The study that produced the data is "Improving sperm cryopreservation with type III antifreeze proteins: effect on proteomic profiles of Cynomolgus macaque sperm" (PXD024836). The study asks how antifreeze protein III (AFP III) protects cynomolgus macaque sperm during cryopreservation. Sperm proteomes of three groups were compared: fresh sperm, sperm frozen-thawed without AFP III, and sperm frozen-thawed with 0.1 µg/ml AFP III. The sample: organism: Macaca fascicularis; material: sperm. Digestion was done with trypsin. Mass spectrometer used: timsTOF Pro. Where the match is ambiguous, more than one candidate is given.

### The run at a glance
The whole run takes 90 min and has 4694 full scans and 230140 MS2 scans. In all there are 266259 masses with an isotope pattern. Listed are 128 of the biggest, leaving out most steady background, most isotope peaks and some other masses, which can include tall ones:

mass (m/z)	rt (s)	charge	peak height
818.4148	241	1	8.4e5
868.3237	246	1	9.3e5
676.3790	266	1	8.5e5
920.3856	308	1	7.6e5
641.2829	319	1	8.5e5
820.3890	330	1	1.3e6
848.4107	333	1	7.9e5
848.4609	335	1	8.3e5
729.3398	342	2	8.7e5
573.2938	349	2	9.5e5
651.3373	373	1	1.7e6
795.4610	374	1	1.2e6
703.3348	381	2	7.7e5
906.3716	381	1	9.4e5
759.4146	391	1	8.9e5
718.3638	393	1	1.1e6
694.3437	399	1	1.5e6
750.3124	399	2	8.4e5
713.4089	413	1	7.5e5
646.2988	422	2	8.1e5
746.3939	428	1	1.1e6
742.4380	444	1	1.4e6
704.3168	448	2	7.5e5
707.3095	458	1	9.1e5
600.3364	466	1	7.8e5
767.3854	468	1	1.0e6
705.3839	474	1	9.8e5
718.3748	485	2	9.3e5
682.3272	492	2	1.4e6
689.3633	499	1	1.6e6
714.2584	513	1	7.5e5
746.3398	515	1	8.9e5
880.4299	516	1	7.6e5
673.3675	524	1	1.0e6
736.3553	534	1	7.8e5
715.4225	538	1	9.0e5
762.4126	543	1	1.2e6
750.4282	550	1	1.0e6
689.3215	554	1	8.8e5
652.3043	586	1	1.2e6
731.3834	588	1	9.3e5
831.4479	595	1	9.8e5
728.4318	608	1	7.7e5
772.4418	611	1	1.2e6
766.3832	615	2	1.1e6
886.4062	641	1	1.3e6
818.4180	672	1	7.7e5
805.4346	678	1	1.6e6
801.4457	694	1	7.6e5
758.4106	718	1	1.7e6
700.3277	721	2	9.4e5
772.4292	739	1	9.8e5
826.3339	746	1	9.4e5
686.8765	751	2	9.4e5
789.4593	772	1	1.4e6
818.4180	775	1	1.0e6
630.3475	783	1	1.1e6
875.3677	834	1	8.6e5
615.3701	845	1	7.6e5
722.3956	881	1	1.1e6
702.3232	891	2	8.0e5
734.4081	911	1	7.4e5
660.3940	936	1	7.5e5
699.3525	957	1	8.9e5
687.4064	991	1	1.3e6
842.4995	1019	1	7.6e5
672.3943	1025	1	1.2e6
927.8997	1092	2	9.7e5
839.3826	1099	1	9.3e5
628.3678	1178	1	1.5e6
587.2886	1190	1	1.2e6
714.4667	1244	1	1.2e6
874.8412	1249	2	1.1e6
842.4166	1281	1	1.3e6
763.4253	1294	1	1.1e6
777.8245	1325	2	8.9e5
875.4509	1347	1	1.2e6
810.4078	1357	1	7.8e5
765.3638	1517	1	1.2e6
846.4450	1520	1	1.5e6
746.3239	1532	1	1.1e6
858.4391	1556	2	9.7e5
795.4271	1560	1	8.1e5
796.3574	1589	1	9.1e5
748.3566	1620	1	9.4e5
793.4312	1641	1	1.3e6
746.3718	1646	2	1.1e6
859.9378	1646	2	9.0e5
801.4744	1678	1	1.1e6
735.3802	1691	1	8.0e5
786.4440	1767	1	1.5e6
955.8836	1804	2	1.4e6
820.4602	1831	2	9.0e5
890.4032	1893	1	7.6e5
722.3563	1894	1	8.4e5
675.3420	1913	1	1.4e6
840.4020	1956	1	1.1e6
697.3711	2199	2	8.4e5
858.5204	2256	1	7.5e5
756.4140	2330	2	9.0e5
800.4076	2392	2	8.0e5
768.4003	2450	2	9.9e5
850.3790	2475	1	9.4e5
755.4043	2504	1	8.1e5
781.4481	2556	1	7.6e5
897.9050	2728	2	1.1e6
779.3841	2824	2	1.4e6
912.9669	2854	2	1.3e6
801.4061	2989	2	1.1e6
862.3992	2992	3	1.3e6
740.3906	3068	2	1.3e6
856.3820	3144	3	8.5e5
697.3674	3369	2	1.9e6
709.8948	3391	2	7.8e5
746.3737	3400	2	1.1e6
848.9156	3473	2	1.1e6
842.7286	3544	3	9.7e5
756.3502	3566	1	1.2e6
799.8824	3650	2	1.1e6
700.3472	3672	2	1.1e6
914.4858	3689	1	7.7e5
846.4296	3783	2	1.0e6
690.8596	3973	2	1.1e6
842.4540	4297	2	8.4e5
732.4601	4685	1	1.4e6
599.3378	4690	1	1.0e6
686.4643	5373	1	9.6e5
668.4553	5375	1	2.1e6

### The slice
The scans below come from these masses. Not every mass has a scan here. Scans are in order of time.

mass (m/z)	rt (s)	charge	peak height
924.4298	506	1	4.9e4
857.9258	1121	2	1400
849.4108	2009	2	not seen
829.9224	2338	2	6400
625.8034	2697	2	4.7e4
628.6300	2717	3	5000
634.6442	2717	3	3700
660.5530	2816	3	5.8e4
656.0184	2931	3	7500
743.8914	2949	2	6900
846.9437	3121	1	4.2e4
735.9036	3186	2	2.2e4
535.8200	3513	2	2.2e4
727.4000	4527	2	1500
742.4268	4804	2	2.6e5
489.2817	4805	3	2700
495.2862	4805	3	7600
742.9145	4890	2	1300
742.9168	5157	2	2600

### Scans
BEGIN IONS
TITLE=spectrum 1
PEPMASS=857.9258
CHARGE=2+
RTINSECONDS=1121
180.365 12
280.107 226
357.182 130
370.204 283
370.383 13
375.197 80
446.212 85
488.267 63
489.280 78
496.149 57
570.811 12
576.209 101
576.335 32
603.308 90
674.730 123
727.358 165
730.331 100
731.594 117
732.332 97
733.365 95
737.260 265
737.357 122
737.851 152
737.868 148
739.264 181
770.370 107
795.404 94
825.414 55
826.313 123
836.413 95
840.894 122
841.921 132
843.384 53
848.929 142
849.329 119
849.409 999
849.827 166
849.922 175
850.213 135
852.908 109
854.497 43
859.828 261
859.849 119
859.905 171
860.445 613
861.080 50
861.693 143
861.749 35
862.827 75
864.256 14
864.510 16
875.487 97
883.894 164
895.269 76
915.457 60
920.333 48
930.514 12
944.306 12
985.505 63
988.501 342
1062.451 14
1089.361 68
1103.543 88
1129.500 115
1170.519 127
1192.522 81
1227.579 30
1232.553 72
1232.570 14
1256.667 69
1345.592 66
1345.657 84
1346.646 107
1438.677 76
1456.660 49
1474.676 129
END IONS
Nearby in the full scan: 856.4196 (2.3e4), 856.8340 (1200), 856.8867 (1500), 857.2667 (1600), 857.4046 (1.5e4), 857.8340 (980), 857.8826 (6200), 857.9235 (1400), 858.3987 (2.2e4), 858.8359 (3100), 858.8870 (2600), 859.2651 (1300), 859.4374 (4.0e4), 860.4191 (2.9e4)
Hits: {"QLQLEDKQEDLEAR": "99%"}
Ion assignments: 357.182 = y3-H2O, 370.204 = b3, 375.197 = y3, 603.308 = y5, 727.358 = b6, 737.357 = y12 2+, 843.384 = y7-NH3, 848.929 = precursor-H2O 2+, 849.409 = precursor-NH3 2+, 988.501 = y8, 1227.579 = b10, 1232.570 = y10, 1345.657 = y11

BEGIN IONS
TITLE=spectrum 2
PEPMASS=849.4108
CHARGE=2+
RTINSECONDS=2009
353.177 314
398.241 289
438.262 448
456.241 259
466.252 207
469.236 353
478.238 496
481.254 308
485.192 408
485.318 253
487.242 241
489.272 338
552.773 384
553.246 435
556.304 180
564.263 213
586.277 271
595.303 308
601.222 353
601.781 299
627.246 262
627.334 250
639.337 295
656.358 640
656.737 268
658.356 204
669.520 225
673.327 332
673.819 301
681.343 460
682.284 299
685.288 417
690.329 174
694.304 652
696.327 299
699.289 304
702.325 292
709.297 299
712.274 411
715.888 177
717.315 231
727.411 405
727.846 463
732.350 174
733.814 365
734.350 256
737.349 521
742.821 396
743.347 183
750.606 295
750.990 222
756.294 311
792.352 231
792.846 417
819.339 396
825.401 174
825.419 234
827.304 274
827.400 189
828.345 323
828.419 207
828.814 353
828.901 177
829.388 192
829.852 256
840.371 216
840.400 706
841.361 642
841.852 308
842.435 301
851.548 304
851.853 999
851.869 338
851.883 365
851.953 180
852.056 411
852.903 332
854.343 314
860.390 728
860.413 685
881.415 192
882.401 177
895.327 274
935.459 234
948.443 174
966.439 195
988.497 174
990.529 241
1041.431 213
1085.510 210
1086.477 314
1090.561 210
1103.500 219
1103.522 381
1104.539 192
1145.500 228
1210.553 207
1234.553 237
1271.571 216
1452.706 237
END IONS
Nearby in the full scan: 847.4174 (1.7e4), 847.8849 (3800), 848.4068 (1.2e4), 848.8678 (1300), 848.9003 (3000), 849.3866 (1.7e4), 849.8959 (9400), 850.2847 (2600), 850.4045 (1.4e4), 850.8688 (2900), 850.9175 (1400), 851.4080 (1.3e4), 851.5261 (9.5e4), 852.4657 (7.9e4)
Compared with scan 1, this peptide measures about 17.03 Da lighter. Recurring here: that scan's y8 and y12 2+. Moved by the same mass: scan 1's b3 to 353.177, b10 to 1210.553.
Hits: {"[Gln->pyro-Glu]-QLQLEDKQEDLEAR": "90%"}
Ion assignments: 353.177 = b3, 586.277 = y5-NH3, 595.303 = b5, 673.327 = y11 2+, 732.350 = y6, 737.349 = y12 2+, 840.400 = precursor-H2O 2+, 860.413 = y7, 988.497 = y8, 1085.510 = y9-H2O, 1086.477 = y9-NH3, 1103.522 = y9, 1210.553 = b10, 1452.706 = b12

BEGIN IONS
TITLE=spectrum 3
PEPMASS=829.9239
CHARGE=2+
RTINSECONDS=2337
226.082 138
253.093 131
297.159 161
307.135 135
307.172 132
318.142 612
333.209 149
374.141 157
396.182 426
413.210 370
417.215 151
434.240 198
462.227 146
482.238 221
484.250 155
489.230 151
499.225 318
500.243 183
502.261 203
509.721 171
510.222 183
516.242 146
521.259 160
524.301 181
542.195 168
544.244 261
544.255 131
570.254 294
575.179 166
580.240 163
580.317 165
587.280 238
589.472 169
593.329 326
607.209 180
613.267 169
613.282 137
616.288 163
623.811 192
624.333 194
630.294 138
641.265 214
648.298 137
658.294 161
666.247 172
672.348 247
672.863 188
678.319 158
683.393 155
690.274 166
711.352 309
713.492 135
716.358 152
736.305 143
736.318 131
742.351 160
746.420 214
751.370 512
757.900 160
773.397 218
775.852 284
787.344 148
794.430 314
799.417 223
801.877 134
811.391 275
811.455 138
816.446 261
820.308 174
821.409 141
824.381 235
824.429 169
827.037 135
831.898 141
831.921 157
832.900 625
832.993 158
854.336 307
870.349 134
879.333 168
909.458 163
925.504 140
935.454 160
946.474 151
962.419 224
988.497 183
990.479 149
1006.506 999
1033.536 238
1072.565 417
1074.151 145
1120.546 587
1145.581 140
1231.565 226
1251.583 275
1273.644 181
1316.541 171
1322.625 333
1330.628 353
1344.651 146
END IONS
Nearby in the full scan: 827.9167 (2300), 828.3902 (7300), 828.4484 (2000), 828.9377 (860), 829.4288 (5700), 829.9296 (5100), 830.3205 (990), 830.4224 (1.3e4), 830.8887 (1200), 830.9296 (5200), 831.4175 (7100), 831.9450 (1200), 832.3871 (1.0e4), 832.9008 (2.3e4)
Hits: {"NTVANSPQTLLAGMNK": "40%"}
Ion assignments: 297.159 = b3-H2O, 482.238 = b5-H2O, 500.243 = b5, 570.254 = b6-NH3, 580.317 = y11 2+, 587.280 = b6, 672.863 = y13 2+, 746.420 = y7, 821.409 = precursor-NH3 2+, 1072.565 = y10, 1273.644 = y12

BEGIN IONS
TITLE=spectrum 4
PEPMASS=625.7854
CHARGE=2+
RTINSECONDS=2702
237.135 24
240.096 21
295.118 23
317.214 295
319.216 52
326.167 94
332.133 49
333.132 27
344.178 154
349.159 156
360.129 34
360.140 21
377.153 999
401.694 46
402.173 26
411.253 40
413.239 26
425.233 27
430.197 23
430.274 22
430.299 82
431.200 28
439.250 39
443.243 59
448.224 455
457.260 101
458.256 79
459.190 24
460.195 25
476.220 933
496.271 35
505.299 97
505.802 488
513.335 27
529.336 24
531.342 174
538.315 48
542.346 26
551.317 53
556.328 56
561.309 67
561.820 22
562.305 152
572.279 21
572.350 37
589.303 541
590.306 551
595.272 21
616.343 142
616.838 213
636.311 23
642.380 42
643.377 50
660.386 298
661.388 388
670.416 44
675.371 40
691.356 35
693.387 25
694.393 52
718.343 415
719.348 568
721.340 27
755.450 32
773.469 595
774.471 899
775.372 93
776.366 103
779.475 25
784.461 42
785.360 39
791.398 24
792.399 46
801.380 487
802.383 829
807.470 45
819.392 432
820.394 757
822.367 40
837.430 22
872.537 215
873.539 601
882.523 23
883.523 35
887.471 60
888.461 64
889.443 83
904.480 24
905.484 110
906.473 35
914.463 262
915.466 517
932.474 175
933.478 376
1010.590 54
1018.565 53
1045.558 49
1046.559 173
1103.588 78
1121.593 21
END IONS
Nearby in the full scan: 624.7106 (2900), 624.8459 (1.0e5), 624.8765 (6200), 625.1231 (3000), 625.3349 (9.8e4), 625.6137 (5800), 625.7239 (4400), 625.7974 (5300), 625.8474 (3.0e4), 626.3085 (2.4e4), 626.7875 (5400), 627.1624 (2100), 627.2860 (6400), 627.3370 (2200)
Hits: {"TQM[Oxidation]VGELWDR": "85%"}
Ion assignments: 349.159 = a3, 360.129 = b3-NH3, 377.153 = b3, 448.224 = a4, 459.190 = b4-NH3, 476.220 = b4, 572.279 = y4-NH3, 589.303 = y4, 718.343 = y5, 775.372 = b7

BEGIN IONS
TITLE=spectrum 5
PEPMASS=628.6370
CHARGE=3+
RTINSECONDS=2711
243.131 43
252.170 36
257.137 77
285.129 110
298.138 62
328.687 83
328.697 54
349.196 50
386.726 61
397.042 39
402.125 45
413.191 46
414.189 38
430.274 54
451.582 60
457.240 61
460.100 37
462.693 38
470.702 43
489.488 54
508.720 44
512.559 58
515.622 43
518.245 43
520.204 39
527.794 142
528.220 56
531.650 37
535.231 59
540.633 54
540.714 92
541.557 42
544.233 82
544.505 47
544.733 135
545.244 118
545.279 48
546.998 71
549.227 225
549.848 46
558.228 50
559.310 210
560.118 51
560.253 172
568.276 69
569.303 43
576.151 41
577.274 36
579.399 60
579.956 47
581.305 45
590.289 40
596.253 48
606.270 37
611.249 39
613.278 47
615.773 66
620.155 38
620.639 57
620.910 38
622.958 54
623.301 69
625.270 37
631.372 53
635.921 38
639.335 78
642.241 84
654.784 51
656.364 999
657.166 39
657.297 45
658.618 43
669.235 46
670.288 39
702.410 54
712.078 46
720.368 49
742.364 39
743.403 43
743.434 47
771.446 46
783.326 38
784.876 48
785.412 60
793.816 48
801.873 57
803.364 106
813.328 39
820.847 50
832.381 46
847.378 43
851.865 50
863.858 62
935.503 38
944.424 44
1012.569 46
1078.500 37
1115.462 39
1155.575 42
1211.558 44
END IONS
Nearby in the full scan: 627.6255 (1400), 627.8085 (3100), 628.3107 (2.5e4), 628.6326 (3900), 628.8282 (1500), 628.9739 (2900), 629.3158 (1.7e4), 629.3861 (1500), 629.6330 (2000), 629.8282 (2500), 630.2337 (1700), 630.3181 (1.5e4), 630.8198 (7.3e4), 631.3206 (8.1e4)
Hits: {"FHFQGPC[Carbamidomethyl]GT[Dehydrated]TLPEALAR": "20%", "FHFQGPC[Carbamidomethyl]GTT[Dehydrated]LPEALAR": "20%"}
Localization is not certain.
Ion assignments, assuming the first: 257.137 = a2, 285.129 = b2, 298.138 = internal-PEA, 328.687 = y6 2+, 413.191 = internal-HFQ, 414.189 = b3-H2O, 430.274 = y4, 549.227 = b10-H2O 2+, 558.228 = b10 2+, 559.310 = y5, 560.253 = b4, 577.274 = y11-NH3 2+, 606.270 = b11-NH3 2+, 622.958 = precursor-NH3 3+, 639.335 = y6-NH3, 654.784 = b12-NH3 2+, 656.364 = y6, 935.503 = y9-H2O, 1115.462 = b10

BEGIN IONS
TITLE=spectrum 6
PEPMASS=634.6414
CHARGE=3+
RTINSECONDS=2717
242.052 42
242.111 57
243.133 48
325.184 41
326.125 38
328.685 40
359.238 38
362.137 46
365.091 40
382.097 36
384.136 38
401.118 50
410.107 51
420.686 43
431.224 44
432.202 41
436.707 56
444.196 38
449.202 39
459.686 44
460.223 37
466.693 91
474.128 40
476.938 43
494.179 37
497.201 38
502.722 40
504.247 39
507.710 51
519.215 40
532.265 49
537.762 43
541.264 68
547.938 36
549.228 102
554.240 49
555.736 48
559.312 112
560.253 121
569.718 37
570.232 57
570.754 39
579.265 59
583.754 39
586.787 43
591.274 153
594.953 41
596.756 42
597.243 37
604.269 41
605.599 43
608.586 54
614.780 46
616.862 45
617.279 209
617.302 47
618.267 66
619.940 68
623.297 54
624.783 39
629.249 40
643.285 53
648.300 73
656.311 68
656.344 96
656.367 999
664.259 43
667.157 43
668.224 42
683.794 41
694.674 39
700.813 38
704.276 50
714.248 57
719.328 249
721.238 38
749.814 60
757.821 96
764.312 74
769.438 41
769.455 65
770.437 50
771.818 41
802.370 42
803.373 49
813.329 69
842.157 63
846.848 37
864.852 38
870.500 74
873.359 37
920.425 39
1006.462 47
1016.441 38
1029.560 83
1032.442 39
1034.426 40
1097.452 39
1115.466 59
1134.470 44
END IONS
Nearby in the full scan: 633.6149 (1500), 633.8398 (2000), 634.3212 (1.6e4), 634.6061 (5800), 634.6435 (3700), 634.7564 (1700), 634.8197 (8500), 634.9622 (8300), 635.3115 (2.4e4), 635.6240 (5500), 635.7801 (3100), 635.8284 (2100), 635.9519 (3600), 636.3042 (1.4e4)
Hits: {"FHFQGPC[Carbamidomethyl]GTTLPEALAR": "99%"}
Ion assignments: 328.685 = y6 2+, 359.238 = y3, 432.202 = b3, 507.710 = b9-H2O 2+, 532.265 = a4, 559.312 = y5, 560.253 = b4, 614.780 = b11-H2O 2+, 617.279 = b5, 656.367 = y6, 769.455 = y7, 870.500 = y8, 1032.442 = b9, 1115.466 = b10-H2O

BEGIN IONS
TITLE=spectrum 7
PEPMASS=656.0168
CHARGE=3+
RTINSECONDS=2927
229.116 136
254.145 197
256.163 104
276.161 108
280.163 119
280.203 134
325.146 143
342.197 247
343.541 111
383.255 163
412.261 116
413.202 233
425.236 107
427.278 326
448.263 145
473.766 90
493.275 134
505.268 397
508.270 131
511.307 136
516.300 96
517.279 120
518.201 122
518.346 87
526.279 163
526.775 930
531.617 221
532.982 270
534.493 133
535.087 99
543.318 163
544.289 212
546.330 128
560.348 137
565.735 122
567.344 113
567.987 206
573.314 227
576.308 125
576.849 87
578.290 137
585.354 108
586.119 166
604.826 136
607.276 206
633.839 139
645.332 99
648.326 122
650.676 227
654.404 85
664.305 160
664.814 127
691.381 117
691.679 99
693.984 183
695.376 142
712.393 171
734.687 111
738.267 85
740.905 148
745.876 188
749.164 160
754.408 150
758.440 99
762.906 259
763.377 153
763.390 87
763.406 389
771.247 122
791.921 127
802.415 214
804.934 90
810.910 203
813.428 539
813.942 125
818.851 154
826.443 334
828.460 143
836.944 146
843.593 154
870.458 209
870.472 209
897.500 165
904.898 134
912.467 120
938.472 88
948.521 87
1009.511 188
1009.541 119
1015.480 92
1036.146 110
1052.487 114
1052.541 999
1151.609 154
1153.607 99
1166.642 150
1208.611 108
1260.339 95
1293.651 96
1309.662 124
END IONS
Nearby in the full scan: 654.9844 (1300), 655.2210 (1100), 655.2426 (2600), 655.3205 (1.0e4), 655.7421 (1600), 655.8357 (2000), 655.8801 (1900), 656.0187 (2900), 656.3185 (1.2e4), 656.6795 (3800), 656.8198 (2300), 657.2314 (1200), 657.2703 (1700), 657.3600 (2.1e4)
Hits: {"LDITTLTGVPEEHIK[Carbamyl]TR": "85%"}
Ion assignments: 229.116 = b2, 276.161 = y2, 342.197 = b3, 425.236 = b4-H2O, 516.300 = a5, 526.279 = b5-H2O, 526.775 = y8 2+, 543.318 = y4-NH3, 544.289 = b5, 560.348 = y4, 576.308 = y9 2+, 604.826 = y10 2+, 758.440 = b7, 826.443 = y6, 836.944 = b15-H2O 2+, 938.472 = y7-NH3, 1052.541 = y8, 1151.609 = y9, 1208.611 = y10, 1309.662 = y11

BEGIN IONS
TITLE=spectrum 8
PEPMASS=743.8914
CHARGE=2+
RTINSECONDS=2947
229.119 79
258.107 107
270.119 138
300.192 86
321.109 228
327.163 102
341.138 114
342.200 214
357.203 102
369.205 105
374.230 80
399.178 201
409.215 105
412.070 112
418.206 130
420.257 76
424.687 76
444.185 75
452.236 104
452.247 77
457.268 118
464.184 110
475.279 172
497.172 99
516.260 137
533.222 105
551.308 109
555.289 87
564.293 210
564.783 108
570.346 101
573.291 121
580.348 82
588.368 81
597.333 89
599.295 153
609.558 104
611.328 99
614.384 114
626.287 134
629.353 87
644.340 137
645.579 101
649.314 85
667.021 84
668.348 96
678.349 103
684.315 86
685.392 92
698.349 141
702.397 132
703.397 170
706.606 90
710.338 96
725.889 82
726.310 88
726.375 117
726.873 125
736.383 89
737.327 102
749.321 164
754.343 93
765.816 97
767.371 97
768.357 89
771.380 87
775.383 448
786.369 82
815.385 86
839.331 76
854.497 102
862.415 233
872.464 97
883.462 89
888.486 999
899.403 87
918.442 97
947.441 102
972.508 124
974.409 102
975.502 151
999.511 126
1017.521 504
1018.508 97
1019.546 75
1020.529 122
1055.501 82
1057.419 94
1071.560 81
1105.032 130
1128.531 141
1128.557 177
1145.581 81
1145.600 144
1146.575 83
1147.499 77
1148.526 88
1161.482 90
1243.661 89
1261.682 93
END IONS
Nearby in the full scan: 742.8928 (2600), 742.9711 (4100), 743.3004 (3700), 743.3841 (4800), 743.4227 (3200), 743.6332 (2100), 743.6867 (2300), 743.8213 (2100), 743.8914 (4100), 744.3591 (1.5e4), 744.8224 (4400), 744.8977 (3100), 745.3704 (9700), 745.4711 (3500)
Hits: {"EVIQEWNLTNIK": "95%"}
Ion assignments: 229.119 = b2, 342.200 = b3, 357.203 = y3-NH3, 374.230 = y3, 444.185 = internal-QEW, 452.247 = b4-H2O, 457.268 = y4-H2O, 475.279 = y4, 564.293 = y9-H2O 2+, 564.783 = y9-NH3 2+, 570.346 = y5-H2O, 573.291 = y9 2+, 588.368 = y5, 599.295 = b5, 685.392 = y6-NH3, 702.397 = y6, 767.371 = b6-H2O, 768.357 = b6-NH3, 888.486 = y7, 899.403 = b7, 999.511 = y8-H2O, 1017.521 = y8, 1128.557 = y9-NH3, 1145.600 = y9

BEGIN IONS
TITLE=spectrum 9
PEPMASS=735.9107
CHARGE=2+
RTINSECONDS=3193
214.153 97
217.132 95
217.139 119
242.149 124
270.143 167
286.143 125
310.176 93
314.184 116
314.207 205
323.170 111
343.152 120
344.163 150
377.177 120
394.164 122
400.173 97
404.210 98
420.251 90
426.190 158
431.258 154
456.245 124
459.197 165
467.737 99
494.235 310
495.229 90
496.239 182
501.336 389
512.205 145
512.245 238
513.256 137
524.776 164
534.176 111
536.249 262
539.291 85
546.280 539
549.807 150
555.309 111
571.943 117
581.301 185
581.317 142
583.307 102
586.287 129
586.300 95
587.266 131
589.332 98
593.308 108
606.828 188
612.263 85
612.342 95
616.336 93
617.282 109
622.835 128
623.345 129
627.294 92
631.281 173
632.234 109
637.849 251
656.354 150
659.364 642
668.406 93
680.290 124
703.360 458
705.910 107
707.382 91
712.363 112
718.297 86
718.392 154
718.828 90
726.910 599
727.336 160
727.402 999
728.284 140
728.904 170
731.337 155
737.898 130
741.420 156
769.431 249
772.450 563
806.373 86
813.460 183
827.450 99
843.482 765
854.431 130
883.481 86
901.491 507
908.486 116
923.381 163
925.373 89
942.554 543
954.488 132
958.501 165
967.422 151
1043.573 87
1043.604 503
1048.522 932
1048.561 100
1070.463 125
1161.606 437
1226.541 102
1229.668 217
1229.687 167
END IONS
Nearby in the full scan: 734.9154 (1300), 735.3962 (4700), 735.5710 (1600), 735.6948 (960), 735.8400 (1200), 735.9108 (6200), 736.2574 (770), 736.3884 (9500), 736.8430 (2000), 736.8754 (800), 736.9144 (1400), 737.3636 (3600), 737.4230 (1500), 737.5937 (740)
Hits: {"QIWTVNEVLIQK": "50%"}
Ion assignments: 214.153 = a2, 242.149 = b2, 456.245 = internal-NEVL, 501.336 = y4, 512.245 = b4-NH3, 606.828 = y10-NH3 2+, 726.910 = precursor-H2O 2+, 727.402 = precursor-NH3 2+, 843.482 = y7, 942.554 = y8, 1043.604 = y9, 1229.687 = y10

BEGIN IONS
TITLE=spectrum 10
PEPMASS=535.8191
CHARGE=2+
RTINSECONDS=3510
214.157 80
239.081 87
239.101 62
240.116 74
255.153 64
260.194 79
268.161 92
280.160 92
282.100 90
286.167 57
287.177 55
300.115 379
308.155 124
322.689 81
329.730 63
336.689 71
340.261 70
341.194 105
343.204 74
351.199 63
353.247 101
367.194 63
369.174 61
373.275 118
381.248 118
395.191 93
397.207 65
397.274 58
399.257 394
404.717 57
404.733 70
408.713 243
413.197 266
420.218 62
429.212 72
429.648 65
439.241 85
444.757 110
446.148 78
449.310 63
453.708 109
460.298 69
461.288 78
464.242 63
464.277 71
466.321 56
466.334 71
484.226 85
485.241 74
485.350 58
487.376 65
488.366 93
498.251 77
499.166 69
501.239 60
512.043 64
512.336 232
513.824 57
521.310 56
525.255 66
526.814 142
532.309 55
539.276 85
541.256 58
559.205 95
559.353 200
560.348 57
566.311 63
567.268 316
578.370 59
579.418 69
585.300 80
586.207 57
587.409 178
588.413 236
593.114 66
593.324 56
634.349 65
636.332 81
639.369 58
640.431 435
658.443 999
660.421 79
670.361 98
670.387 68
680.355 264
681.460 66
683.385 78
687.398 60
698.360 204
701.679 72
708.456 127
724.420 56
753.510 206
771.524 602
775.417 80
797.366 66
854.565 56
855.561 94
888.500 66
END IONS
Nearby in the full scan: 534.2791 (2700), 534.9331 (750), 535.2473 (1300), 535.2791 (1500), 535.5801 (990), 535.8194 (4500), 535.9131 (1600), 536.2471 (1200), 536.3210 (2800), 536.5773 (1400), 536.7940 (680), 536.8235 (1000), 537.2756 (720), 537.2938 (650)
Hits: {"DTT[Dehydrated]IATILLK": "30%", "DTT[Dehydrated]LATILLK": "30%", "DT[Dehydrated]TIATILLK": "15%", "D[Dehydrated]TTIATILLK": "10%"}
Ion assignments, assuming the first: 260.194 = y2, 268.161 = internal-T[Dehydrated]IA, 282.100 = b3-H2O, 300.115 = b3, 329.730 = y6 2+, 373.275 = y3, 395.191 = b4-H2O, 399.257 = internal-IATI, 413.197 = b4, 484.226 = b5, 526.814 = precursor-H2O 2+, 567.268 = b6-H2O, 587.409 = y5, 640.431 = y6-H2O, 658.443 = y6, 680.355 = b7-H2O, 698.360 = b7, 753.510 = y7-H2O, 771.524 = y7, 854.565 = y8

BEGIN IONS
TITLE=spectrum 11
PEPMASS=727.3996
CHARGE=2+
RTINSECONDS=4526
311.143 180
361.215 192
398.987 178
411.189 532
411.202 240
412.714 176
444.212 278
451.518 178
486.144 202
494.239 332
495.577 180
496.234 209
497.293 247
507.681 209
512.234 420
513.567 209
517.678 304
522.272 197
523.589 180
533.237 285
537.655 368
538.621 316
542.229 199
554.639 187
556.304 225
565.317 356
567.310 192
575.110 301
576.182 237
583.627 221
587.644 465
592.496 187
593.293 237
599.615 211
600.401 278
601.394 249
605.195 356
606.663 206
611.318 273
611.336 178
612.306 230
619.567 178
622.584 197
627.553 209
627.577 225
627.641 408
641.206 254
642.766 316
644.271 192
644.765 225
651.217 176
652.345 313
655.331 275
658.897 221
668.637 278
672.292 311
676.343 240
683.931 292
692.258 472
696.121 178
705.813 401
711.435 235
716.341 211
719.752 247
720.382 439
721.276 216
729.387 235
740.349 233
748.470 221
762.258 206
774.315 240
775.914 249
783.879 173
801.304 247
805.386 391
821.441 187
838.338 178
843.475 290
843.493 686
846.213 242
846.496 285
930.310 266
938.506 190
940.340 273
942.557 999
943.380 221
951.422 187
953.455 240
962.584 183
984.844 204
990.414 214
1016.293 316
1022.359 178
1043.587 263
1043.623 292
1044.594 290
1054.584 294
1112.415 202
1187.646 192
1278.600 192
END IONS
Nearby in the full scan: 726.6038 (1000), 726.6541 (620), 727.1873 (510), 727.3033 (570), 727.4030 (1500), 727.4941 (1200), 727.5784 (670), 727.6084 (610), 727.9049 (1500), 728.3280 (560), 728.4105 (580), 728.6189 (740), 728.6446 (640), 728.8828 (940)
Hits: {"[Gln->pyro-Glu]-QIWTVNEVLIQK": "90%"}
Ion assignments: 411.202 = b3, 494.239 = b4-H2O, 600.401 = y5, 611.318 = b5, 711.435 = y6-H2O, 843.493 = y7, 942.557 = y8, 953.455 = b8, 1043.623 = y9

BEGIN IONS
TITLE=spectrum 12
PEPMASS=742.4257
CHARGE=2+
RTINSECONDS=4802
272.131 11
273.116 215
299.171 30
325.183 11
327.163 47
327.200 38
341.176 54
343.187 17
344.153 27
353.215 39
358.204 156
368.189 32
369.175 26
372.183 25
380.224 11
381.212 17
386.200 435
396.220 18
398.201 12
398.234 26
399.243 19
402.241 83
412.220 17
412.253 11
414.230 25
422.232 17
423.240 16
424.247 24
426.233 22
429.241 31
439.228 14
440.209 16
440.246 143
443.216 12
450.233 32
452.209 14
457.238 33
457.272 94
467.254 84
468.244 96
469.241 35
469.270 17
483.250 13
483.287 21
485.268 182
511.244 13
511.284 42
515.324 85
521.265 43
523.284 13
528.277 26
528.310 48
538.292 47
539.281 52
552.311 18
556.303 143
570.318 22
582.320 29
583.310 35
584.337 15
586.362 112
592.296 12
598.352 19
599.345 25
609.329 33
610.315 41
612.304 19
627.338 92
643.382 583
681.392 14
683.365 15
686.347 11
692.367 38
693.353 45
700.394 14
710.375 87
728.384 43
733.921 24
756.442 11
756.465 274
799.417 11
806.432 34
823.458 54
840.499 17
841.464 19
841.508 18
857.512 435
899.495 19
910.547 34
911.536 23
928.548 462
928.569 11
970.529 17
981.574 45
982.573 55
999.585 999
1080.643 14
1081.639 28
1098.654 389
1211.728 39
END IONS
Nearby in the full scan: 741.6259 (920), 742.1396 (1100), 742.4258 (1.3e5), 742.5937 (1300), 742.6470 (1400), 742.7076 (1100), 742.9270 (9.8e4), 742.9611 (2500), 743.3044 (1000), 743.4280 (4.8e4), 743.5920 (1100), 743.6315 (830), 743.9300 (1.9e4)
Hits: {"SANLVAATLGAILNR": "99%"}
Ion assignments: 272.131 = y2-NH3, 273.116 = b3, 299.171 = internal-ANL, 327.200 = internal-NLV, 358.204 = a4, 368.189 = b4-H2O, 369.175 = b4-NH3, 386.200 = b4, 398.234 = internal-ANLV, 402.241 = y3, 412.253 = internal-AILN, 457.272 = a5, 467.254 = b5-H2O, 468.244 = b5-NH3, 485.268 = b5, 515.324 = y4, 528.310 = a6, 538.292 = b6-H2O, 539.281 = b6-NH3, 556.303 = b6, 586.362 = y5, 599.345 = a7, 609.329 = b7-H2O, 610.315 = b7-NH3, 627.338 = b7, 643.382 = y6, 700.394 = a8, 710.375 = b8-H2O, 728.384 = b8, 756.465 = y7, 823.458 = b9-H2O, 841.464 = b9, 857.512 = y8, 928.548 = y9, 981.574 = y10-H2O, 982.573 = y10-H2O isotope, 999.585 = y10, 1080.643 = y11-H2O, 1098.654 = y11, 1211.728 = y12

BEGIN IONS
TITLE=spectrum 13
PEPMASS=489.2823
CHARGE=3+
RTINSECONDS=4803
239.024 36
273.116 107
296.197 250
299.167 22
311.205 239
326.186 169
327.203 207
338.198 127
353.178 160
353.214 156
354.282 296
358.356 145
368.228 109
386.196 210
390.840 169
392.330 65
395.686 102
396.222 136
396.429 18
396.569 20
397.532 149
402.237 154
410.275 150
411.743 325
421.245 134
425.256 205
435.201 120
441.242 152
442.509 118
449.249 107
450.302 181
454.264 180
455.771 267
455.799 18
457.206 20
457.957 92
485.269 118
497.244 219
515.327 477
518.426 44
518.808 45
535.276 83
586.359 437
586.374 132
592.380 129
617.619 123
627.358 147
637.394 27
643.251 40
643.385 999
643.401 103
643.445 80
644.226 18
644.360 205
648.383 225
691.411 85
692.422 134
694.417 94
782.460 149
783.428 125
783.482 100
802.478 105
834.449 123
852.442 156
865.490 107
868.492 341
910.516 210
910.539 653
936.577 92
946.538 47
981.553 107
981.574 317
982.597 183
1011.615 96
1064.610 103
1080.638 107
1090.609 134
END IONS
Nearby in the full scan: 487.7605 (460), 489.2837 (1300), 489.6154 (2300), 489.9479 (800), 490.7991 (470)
Relative to scan 12, this peptide measures about 18.01 Da lighter. The peaks in common include that scan's b3, b4, b5, y3, y4, y5 and y6. Shifted by that mass: scan 12's y9 to 910.539, y10 to 981.574, y11 to 1080.638.
Hits: {"SANLVAAT[Dehydrated]LGAILNR": "85%"}
Ion assignments: 273.116 = b3, 299.167 = internal-ANL, 386.196 = b4, 402.237 = y3, 411.743 = y8-NH3 2+, 455.771 = y9 2+, 485.269 = b5, 515.327 = y4, 586.374 = y5, 627.358 = b7, 643.385 = y6, 910.539 = y9, 981.574 = y10, 1064.610 = b12, 1080.638 = y11

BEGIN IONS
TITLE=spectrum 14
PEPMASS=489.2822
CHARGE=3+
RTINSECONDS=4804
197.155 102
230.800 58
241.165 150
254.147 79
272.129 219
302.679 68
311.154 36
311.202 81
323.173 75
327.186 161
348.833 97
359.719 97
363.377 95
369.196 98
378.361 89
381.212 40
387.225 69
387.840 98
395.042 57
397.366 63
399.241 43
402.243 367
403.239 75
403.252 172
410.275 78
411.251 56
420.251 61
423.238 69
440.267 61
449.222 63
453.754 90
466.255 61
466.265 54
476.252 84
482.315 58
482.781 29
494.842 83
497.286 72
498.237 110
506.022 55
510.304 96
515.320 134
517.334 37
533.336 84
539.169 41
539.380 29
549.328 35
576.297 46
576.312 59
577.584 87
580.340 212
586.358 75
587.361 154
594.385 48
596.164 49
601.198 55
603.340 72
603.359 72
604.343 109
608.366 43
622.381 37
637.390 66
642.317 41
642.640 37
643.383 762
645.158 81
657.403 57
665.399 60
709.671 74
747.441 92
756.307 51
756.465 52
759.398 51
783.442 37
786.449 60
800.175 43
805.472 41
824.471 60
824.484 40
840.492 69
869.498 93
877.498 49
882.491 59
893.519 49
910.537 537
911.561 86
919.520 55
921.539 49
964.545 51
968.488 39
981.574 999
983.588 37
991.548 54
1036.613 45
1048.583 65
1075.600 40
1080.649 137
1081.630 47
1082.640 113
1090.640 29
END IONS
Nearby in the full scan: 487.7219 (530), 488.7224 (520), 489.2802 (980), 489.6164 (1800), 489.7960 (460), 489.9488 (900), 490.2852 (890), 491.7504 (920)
Same precursor as scan 13 and at about the same time. Shared peaks include that scan's y3, y4, y6, y9, y10 and y11.
Hits: {"SANLVAAT[Dehydrated]LGAILNR": "90%"}
Ion assignments: 254.147 = internal-T[Dehydrated]LG, 272.129 = y2-NH3, 402.243 = y3, 411.251 = y8-H2O 2+, 420.251 = y8 2+, 482.781 = y10-NH3 2+, 515.320 = y4, 586.358 = y5, 643.383 = y6, 756.465 = y7, 893.519 = y9-NH3, 910.537 = y9, 964.545 = y10-NH3, 981.574 = y10, 1080.649 = y11

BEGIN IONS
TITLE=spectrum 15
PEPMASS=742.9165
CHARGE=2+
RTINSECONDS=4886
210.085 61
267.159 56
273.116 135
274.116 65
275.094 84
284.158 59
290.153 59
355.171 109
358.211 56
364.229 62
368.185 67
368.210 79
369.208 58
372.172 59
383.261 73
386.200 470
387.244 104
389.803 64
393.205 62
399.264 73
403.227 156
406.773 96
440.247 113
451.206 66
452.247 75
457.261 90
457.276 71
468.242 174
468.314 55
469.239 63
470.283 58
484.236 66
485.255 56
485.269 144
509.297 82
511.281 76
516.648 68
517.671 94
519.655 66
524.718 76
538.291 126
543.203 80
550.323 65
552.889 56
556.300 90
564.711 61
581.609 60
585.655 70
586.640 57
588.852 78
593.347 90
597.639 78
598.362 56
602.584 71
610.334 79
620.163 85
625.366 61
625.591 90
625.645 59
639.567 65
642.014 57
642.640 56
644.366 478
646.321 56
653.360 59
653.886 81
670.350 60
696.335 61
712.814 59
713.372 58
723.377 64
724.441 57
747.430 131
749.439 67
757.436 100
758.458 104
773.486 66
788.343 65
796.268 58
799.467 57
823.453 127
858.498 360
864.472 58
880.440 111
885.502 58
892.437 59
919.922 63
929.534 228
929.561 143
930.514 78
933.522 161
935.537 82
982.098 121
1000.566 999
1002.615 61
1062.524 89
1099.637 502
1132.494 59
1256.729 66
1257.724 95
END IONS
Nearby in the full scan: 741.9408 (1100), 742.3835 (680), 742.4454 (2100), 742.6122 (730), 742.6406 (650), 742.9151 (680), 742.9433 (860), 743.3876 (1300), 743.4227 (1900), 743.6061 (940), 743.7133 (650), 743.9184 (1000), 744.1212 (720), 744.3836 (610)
Relative to scan 12, the neutral mass is about 0.98 Da heavier. The peaks in common include scan 12's b3, b4, b5 and b6. Moved by the same mass: that scan's y3 to 403.227, y6 to 644.366, y8 to 858.498, y9 to 929.534, y10 to 1000.566.
Hits: {"SANLVAATLGAILN[Deamidated]R": "95%"}
Ion assignments: 273.116 = b3, 368.185 = b4-H2O, 386.200 = b4, 403.227 = y3, 457.276 = a5, 468.242 = b5-NH3, 485.269 = b5, 538.291 = b6-H2O, 550.323 = y11 2+, 556.300 = b6, 644.366 = y6, 823.453 = b9-H2O, 858.498 = y8, 929.534 = y9, 1000.566 = y10, 1099.637 = y11

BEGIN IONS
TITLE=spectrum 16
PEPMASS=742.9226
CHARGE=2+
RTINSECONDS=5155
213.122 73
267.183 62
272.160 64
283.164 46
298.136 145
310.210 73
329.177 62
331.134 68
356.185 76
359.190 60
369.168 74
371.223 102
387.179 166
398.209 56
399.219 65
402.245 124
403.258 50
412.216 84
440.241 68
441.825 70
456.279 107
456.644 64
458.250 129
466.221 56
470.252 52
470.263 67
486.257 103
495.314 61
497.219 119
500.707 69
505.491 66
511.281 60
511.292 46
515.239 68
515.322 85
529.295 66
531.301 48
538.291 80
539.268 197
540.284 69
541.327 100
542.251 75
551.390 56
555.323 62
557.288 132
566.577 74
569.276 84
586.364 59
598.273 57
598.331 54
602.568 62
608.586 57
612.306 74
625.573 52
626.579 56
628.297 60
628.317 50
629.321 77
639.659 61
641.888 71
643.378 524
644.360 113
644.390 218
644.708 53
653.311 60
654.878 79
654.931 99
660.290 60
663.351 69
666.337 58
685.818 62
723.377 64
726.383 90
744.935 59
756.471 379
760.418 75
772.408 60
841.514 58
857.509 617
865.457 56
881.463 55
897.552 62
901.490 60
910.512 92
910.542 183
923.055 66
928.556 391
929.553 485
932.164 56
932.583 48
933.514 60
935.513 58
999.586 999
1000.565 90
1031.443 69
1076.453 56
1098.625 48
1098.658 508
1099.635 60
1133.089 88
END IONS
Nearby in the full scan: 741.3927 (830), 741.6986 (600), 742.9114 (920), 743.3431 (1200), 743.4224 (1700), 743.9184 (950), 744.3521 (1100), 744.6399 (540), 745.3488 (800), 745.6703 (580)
Compared with scan 12, this peptide measures about 0.99 Da heavier. Shared peaks include that scan's y4, y5, y6, y7, y8, y9, y10 and y11. Shifted by that mass: that scan's b5 to 486.257, b6 to 557.288, b7 to 628.317.
Hits: {"SAN[Deamidated]LVAATLGAILNR": "95%"}
Ion assignments: 272.160 = internal-TLG, 359.190 = a4, 369.168 = b4-H2O, 387.179 = b4, 399.219 = internal-AN[Deamidated]LV, 402.245 = y3, 486.257 = b5, 515.322 = y4, 529.295 = a6, 541.327 = y11-NH3 2+, 557.288 = b6, 586.364 = y5, 628.317 = b7, 643.378 = y6, 654.878 = y13-H2O 2+, 756.471 = y7, 857.509 = y8, 881.463 = b10-H2O, 910.542 = y9-H2O, 928.556 = y9, 999.586 = y10, 1098.658 = y11

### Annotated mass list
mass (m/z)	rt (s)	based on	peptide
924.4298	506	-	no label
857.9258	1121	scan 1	QLQLEDKQEDLEAR
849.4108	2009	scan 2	[Gln->pyro-Glu]-QLQLEDKQEDLEAR
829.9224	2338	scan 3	NTVANSPQTLLAGMNK (only a guess)
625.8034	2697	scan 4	TQM[Oxidation]VGELWDR
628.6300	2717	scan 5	FHFQGPC[Carbamidomethyl]GT[Dehydrated]TLPEALAR (only a guess)
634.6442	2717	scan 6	FHFQGPC[Carbamidomethyl]GTTLPEALAR
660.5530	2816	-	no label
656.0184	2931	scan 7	LDITTLTGVPEEHIK[Carbamyl]TR
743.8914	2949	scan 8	EVIQEWNLTNIK
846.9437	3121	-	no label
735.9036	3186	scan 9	QIWTVNEVLIQK (uncertain)
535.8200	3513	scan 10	DTT[Dehydrated]IATILLK (site uncertain)
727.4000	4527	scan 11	[Gln->pyro-Glu]-QIWTVNEVLIQK
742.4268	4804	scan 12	SANLVAATLGAILNR
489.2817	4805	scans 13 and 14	SANLVAAT[Dehydrated]LGAILNR
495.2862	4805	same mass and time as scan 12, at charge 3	SANLVAATLGAILNR
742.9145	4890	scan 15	SANLVAATLGAILN[Deamidated]R
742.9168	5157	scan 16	SAN[Deamidated]LVAATLGAILNR